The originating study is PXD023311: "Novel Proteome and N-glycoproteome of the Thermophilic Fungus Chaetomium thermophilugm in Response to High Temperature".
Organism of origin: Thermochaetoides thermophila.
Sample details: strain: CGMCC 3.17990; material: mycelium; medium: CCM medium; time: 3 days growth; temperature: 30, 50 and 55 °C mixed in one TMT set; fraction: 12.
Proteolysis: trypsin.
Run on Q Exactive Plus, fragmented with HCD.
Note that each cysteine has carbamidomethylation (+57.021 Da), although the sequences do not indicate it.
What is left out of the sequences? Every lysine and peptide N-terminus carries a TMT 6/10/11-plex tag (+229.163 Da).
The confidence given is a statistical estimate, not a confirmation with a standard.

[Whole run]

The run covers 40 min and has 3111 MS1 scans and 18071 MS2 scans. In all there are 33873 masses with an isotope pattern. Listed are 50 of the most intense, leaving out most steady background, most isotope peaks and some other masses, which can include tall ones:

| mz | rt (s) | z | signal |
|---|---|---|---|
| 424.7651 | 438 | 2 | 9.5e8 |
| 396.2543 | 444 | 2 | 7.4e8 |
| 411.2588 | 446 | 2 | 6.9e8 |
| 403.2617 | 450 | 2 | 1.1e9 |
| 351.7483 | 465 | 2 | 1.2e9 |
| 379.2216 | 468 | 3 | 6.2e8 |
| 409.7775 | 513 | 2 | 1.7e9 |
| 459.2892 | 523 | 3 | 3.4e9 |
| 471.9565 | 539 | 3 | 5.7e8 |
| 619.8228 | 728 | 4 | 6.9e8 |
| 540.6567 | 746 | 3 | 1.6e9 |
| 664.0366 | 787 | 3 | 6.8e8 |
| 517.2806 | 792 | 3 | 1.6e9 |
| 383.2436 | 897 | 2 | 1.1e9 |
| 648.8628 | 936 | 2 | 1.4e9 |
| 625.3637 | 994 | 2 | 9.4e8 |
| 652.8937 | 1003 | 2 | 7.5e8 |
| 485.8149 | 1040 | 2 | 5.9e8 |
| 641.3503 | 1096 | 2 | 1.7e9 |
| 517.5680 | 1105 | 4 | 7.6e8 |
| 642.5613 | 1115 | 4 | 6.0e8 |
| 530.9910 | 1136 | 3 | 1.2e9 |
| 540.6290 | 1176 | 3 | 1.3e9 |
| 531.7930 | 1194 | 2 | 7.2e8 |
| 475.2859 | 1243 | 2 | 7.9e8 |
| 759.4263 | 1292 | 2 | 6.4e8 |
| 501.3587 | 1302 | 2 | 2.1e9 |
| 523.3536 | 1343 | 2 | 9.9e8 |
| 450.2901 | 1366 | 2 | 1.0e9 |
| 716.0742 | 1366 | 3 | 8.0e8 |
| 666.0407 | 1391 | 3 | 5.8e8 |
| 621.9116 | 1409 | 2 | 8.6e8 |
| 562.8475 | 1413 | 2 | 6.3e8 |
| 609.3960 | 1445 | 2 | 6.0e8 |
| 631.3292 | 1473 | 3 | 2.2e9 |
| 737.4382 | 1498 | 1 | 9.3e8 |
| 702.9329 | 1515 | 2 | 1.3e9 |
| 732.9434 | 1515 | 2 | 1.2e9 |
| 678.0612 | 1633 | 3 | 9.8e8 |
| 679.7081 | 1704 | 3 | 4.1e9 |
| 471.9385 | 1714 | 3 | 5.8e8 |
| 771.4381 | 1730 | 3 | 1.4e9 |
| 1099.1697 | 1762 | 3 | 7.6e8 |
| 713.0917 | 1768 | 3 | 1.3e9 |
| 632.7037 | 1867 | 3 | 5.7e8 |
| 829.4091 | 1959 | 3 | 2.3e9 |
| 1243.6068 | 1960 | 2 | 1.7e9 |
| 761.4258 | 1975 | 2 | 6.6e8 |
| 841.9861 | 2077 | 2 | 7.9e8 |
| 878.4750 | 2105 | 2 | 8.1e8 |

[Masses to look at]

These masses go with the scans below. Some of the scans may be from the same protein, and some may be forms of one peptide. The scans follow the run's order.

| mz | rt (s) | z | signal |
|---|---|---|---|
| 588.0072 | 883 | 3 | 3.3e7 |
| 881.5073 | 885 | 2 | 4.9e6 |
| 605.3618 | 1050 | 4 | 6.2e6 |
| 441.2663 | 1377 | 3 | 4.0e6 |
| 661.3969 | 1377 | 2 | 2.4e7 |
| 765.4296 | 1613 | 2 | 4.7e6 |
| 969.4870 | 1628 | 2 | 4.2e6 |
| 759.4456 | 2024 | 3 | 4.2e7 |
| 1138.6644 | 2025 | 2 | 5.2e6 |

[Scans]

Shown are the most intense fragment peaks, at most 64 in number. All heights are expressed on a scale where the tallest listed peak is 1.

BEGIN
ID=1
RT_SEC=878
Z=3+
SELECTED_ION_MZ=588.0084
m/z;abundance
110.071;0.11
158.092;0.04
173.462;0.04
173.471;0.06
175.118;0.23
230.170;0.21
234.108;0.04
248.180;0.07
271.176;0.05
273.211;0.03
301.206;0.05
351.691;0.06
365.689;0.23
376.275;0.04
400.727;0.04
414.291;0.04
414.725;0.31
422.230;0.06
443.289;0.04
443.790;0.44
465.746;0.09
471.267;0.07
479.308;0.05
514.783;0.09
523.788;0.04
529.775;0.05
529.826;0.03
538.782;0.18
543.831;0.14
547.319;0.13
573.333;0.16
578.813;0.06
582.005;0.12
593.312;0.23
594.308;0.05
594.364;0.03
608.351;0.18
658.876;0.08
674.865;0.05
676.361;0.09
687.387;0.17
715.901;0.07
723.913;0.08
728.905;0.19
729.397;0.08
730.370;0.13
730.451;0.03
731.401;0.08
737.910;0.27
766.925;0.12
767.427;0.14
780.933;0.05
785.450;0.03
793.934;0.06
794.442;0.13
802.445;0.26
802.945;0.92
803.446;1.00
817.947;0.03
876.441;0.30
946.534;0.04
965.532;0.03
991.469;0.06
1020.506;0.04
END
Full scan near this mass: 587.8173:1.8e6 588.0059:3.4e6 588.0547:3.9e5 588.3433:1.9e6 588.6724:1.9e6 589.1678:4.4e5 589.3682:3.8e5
Match: ALKDAEETGTIR
Match confidence: 99%
Fragment assignments: {"158.092": "y1-NH3", "175.118": "y1", "230.170": "cleaved tag", "271.176": "y2-NH3", "273.211": "a1", "301.206": "b1", "414.291": "b2", "443.790": "b4++", "479.308": "b5++", "543.831": "b6++", "547.319": "y5", "582.005": "prec-H2O+++", "608.351": "b7++", "658.876": "b8++", "674.865": "y10++", "676.361": "y6", "687.387": "b9++", "728.905": "b10-H2O++", "729.397": "b10-NH3++", "731.401": "y11++", "737.910": "b10++", "785.450": "b11-H2O++", "876.441": "y8", "991.469": "y9"}

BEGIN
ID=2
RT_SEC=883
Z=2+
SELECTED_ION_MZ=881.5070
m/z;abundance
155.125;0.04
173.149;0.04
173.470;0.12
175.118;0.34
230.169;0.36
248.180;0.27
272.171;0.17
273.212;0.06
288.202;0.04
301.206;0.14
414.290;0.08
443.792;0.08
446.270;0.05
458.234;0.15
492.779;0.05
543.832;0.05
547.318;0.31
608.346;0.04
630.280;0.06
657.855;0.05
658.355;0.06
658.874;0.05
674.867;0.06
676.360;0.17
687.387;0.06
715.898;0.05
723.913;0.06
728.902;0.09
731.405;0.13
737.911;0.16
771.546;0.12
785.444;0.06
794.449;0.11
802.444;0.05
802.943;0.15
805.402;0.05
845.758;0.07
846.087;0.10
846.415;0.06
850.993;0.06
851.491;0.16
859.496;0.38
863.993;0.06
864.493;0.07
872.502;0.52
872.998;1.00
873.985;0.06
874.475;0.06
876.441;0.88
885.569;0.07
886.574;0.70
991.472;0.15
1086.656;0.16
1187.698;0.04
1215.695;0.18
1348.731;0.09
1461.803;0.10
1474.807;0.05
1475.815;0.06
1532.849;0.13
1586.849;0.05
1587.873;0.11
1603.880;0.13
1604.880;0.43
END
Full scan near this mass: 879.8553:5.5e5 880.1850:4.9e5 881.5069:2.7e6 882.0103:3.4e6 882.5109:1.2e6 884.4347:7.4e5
The same neutral mass as scan 1, at another charge and at about the same time. Recurring here: scan 1's b10++, y1, y5, y6, y8, y9, y10++ and y11++.
Match: ALKDAEETGTIR
Match confidence: 99%
Fragment assignments: {"175.118": "y1", "230.169": "cleaved tag", "273.212": "a1", "288.202": "y2", "301.206": "b1", "414.290": "b2", "446.270": "y4", "543.832": "b6++", "547.318": "y5", "608.346": "b7++", "658.355": "y6-H2O", "658.874": "b8++", "674.867": "y10++", "676.360": "y6", "687.387": "b9++", "728.902": "b10-H2O++", "731.405": "y11++", "737.911": "b10++", "771.546": "b3", "785.444": "b11-H2O++", "794.449": "b11++", "805.402": "y7", "872.502": "prec-H2O++", "872.998": "prec-NH3++", "876.441": "y8", "886.574": "b4", "991.472": "y9", "1086.656": "b6", "1187.698": "a7", "1215.695": "b7", "1348.731": "y10", "1461.803": "y11", "1474.807": "b10", "1475.815": "b10 iso1"}

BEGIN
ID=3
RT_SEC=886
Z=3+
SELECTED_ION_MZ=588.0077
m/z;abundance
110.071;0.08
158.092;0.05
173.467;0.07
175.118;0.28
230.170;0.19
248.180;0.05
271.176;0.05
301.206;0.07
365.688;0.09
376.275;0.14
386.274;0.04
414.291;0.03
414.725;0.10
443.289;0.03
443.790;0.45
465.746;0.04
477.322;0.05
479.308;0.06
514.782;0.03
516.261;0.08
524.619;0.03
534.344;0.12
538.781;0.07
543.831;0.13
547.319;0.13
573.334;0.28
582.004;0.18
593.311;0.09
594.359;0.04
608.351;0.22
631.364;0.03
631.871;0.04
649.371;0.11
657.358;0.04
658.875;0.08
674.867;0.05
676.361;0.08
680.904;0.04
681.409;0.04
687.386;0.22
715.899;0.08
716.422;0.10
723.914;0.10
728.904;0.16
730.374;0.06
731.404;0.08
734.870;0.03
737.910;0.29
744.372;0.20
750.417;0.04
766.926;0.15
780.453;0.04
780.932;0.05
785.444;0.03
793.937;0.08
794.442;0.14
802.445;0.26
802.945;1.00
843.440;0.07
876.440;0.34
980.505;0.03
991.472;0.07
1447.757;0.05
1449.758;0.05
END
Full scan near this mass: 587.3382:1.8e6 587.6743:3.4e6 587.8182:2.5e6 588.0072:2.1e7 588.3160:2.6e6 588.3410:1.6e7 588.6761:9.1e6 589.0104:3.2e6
The same neutral mass as scan 2, in a different charge state and at about the same time. The peaks in common include scan 2's b10++, y1, y5, y6, y8, y9, y10++ and y11++.
Match: ALKDAEETGTIR
Match confidence: 99%
Fragment assignments: {"158.092": "y1-NH3", "175.118": "y1", "230.170": "cleaved tag", "271.176": "y2-NH3", "301.206": "b1", "386.274": "b3++", "414.291": "b2", "443.790": "b4++", "479.308": "b5++", "543.831": "b6++", "547.319": "y5", "582.004": "prec-H2O+++", "608.351": "b7++", "658.875": "b8++", "674.867": "y10++", "676.361": "y6", "687.386": "b9++", "728.904": "b10-H2O++", "731.404": "y11++", "737.910": "b10++", "785.444": "b11-H2O++", "876.440": "y8", "991.472": "y9"}

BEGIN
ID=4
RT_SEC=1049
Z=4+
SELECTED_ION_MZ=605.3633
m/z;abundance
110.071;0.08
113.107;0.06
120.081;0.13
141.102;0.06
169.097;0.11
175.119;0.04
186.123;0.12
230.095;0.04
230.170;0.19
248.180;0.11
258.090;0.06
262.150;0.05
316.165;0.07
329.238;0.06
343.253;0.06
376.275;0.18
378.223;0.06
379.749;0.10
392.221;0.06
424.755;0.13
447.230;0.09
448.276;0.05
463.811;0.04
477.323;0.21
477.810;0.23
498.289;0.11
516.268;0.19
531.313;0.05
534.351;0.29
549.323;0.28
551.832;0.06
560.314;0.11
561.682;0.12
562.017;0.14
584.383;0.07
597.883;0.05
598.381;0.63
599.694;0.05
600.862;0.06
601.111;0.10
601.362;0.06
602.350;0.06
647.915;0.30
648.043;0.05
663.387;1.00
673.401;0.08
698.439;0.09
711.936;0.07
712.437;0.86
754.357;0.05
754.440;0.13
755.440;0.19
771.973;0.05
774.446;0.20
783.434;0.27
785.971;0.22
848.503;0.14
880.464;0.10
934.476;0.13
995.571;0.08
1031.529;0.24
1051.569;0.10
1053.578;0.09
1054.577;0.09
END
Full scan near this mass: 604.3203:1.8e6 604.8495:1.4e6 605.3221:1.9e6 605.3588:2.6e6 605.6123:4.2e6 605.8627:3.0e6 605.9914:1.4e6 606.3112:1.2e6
Match: no peptide assigned

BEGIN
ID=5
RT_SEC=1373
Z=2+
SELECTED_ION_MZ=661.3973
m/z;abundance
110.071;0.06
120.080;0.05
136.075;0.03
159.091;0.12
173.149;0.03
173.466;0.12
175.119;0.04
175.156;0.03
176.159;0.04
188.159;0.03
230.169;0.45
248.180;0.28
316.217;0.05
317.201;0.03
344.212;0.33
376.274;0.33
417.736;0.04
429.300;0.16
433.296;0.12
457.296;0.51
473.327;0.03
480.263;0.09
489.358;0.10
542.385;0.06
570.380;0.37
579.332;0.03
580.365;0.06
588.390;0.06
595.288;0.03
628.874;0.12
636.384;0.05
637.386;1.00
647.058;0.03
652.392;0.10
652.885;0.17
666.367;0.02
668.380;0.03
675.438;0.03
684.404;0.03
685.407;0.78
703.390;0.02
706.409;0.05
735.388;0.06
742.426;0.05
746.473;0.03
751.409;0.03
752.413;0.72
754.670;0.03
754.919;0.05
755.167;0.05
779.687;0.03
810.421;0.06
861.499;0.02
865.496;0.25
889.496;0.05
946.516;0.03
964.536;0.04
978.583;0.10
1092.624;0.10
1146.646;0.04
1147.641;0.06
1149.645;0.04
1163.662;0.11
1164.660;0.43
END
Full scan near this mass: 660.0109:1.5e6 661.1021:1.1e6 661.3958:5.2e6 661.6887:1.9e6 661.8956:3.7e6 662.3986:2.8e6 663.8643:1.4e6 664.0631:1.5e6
Match: NLIN[Deamidated]GFGK
Match confidence: 99%
Fragment assignments: {"120.080": "immonium F", "230.169": "cleaved tag", "316.217": "a1", "344.212": "b1", "376.274": "y1", "429.300": "a2", "433.296": "y2", "457.296": "b2", "542.385": "a3", "570.380": "b3", "580.365": "y3", "637.386": "y4", "652.392": "prec-H2O++", "652.885": "prec-NH3++", "668.380": "b4-NH3", "685.407": "b4", "735.388": "y5-NH3", "742.426": "b5", "752.413": "y5", "861.499": "a6", "865.496": "y6", "889.496": "b6", "946.516": "b7", "978.583": "y7"}

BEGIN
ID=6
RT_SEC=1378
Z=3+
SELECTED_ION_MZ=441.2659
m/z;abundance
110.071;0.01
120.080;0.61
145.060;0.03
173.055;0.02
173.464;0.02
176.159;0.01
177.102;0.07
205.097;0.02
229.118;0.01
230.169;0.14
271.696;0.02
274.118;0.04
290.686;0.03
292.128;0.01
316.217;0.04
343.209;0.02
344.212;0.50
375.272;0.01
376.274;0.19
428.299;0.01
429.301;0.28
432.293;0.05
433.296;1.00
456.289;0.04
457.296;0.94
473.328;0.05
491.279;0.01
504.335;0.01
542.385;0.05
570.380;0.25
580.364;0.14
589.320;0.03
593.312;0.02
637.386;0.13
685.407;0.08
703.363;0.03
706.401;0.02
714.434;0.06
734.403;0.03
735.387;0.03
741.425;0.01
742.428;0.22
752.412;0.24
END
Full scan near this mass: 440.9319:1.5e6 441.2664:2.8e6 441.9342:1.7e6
Same neutral mass as scan 5, in a different charge state and at about the same time. Recurring here: scan 5's b3, b4, b5, y1, y2, y3, y4 and y5.
Match: NLIN[Deamidated]GFGK
Match confidence: 99%
Fragment assignments: {"120.080": "immonium F", "145.060": "int N[Deamidated]G-CO", "173.055": "int N[Deamidated]G", "177.102": "int GF-CO", "205.097": "int GF", "229.118": "int IN[Deamidated]", "230.169": "cleaved tag", "290.686": "y3++", "316.217": "a1", "344.212": "b1", "376.274": "y1", "429.301": "a2", "433.296": "y2", "457.296": "b2", "542.385": "a3", "570.380": "b3", "580.364": "y3", "637.386": "y4", "685.407": "b4", "714.434": "a5", "735.387": "y5-NH3", "742.428": "b5", "752.412": "y5"}

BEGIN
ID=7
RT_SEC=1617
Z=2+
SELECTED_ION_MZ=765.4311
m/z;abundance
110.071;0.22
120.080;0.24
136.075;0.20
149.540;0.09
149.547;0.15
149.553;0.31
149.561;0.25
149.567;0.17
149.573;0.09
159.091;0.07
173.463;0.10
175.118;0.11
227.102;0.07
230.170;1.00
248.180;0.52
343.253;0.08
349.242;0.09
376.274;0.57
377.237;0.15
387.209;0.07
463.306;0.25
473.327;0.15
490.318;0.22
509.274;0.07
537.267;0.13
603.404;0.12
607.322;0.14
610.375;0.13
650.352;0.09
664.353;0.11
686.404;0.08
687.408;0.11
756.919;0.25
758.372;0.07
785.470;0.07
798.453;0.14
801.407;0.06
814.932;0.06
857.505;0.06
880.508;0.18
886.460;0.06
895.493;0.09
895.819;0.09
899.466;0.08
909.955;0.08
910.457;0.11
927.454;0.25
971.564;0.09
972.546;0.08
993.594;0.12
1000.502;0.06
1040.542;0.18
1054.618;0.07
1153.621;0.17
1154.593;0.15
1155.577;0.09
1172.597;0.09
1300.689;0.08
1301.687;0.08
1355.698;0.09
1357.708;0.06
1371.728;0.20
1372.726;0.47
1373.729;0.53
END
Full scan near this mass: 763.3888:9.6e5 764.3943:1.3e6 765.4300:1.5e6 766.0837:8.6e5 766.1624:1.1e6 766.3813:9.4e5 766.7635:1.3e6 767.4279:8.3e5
Match: FCLNYINK
Match confidence: 99%
Fragment assignments: {"120.080": "immonium F", "136.075": "immonium Y", "230.170": "cleaved tag", "349.242": "a1", "376.274": "y1", "377.237": "b1", "490.318": "y2", "509.274": "a2", "537.267": "b2", "603.404": "y3", "650.352": "b3", "756.919": "prec-NH3++", "880.508": "y5", "899.466": "a5", "927.454": "b5", "993.594": "y6", "1040.542": "b6", "1153.621": "y7", "1154.593": "b7"}

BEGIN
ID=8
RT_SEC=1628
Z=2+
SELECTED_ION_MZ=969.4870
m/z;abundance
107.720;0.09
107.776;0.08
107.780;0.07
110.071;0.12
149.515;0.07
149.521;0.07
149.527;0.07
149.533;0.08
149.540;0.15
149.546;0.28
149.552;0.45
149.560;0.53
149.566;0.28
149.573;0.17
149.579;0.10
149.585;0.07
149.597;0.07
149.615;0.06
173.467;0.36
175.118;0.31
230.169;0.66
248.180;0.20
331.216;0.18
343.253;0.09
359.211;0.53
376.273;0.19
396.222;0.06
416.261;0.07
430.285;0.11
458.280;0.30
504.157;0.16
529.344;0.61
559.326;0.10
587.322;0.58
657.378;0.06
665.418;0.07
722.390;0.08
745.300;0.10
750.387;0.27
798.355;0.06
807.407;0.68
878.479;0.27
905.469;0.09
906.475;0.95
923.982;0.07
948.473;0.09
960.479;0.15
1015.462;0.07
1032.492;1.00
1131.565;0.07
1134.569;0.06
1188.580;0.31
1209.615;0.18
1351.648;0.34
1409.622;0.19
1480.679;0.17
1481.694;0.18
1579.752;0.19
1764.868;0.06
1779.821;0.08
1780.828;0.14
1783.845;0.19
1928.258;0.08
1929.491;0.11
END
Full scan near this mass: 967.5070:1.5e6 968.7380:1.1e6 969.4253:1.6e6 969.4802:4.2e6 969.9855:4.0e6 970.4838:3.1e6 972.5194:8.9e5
Match: EVEYGVPMCDLQLR
Match confidence: 99%
Fragment assignments: {"175.118": "y1", "230.169": "cleaved tag", "331.216": "a1", "359.211": "b1", "416.261": "y3", "430.285": "a2", "458.280": "b2", "504.157": "int PMCD", "529.344": "y4", "559.326": "a3", "587.322": "b3", "722.390": "a4", "745.300": "int PMCDLQ", "750.387": "b4", "807.407": "b5", "878.479": "a6", "906.475": "b6", "960.479": "prec-H2O++", "1015.462": "y8-NH3", "1032.492": "y8", "1131.565": "y9", "1134.569": "b8", "1188.580": "y10", "1351.648": "y11", "1409.622": "b10", "1480.679": "y12", "1481.694": "y12 iso1", "1579.752": "y13"}

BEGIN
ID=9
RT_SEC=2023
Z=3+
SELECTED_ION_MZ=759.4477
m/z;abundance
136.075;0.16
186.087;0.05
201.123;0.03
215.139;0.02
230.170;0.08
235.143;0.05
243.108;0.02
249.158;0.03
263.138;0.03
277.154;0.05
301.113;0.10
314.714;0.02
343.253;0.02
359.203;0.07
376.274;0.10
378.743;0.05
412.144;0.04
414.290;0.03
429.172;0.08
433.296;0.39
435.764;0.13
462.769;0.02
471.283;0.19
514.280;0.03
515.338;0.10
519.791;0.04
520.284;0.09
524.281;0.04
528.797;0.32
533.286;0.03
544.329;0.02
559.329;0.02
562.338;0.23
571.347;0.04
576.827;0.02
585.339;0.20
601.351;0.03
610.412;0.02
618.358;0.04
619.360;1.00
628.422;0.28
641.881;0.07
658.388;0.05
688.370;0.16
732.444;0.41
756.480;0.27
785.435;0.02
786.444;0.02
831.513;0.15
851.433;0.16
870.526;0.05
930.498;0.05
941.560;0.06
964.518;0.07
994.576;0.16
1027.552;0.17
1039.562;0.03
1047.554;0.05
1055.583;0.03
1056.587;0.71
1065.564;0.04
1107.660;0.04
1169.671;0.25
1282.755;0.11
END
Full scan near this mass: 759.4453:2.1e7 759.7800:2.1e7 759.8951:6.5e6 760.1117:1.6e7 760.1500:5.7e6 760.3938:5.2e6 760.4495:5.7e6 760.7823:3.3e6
Match: LATIQNADIIYVLGEGK
Match confidence: 99%
Fragment assignments: {"136.075": "immonium Y", "186.087": "int NA", "215.139": "int TI", "230.170": "cleaved tag", "235.143": "int YV-CO", "243.108": "int QN", "249.158": "int IY-CO", "263.138": "int YV", "277.154": "int IY", "301.113": "int NAD", "343.253": "b1", "376.274": "y1", "414.290": "b2", "429.172": "int QNAD", "433.296": "y2", "515.338": "b3", "544.329": "y3-H2O", "562.338": "y3", "601.351": "y4-H2O", "610.412": "b4-H2O", "619.360": "y4", "628.422": "b4", "732.444": "y5", "756.480": "b5", "831.513": "y6", "870.526": "b6", "941.560": "b7", "994.576": "y7", "1039.562": "b8-NH3", "1056.587": "b8", "1107.660": "y8", "1169.671": "b9", "1282.755": "b10"}

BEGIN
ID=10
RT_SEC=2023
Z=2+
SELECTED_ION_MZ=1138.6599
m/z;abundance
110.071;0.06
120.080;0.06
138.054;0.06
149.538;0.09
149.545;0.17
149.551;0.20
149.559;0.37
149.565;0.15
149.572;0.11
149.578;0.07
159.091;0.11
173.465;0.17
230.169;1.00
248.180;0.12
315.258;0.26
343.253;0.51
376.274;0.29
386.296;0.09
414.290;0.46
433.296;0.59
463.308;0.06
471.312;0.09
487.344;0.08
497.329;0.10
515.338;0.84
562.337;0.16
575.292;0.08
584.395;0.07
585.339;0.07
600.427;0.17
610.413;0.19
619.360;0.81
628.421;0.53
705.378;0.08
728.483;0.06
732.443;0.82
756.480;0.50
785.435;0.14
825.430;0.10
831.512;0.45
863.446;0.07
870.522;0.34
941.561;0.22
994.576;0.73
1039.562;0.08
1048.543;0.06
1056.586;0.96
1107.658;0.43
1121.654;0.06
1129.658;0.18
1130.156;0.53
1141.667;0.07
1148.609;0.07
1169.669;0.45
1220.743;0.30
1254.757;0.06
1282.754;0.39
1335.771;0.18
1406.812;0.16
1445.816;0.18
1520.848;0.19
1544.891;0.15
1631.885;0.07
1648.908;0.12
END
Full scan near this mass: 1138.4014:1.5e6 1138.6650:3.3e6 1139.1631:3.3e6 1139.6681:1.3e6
The same neutral mass as scan 9, at another charge and at about the same time. Shared peaks include scan 9's y1, y2, y3, y4, y5, y6, y7 and y8.
Match: LATIQNADIIYVLGEGK
Match confidence: 99%
Fragment assignments: {"230.169": "cleaved tag", "315.258": "a1", "343.253": "b1", "376.274": "y1", "386.296": "a2", "414.290": "b2", "433.296": "y2", "487.344": "a3", "497.329": "b3-H2O", "515.338": "b3", "562.337": "y3", "600.427": "a4", "610.413": "b4-H2O", "619.360": "y4", "628.421": "b4", "728.483": "a5", "732.443": "y5", "756.480": "b5", "831.512": "y6", "870.522": "b6", "941.561": "b7", "994.576": "y7", "1039.562": "b8-NH3", "1056.586": "b8", "1107.658": "y8", "1129.658": "prec-H2O++", "1130.156": "prec-NH3++", "1169.669": "b9", "1220.743": "y9", "1254.757": "a10", "1282.754": "b10", "1335.771": "y10", "1406.812": "y11", "1445.816": "b11", "1520.848": "y12", "1544.891": "b12", "1631.885": "y13-NH3", "1648.908": "y13"}

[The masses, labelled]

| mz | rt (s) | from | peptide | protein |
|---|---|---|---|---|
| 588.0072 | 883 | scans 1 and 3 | ALKDAEETGTIR | Small ribosomal subunit protein uS10m (G0S4E2) |
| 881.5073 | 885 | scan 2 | ALKDAEETGTIR | Small ribosomal subunit protein uS10m (G0S4E2) |
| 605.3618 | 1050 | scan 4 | unlabelled | - |
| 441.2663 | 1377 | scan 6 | NLIN[Deamidated]GFGK | Uncharacterized protein (G0SCM9) |
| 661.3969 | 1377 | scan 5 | NLIN[Deamidated]GFGK | Uncharacterized protein (G0SCM9) |
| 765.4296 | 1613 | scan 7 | FCLNYINK | Uncharacterized protein (G0SCM9) |
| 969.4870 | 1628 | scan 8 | EVEYGVPMCDLQLR | Small ribosomal subunit protein uS10m (G0S4E2) |
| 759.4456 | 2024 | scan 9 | LATIQNADIIYVLGEGK | Uncharacterized protein (G0SCM9) |
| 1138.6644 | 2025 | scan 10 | LATIQNADIIYVLGEGK | Uncharacterized protein (G0SCM9) |

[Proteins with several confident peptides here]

- Scans 1, 2, 3 and 8: 2 peptides of Small ribosomal subunit protein uS10m (CTHT_0022500, G0S4E2, Chaetomium thermophilum). These scans cover residues 158-171 and 677-688 of its 711 residues.
- Scans 5, 6, 7, 9 and 10: 3 peptides of Uncharacterized protein (CTHT_0057800, G0SCM9, Chaetomium thermophilum). These scans cover residues 133-140, 738-745 and 1279-1295 of its 1323 residues.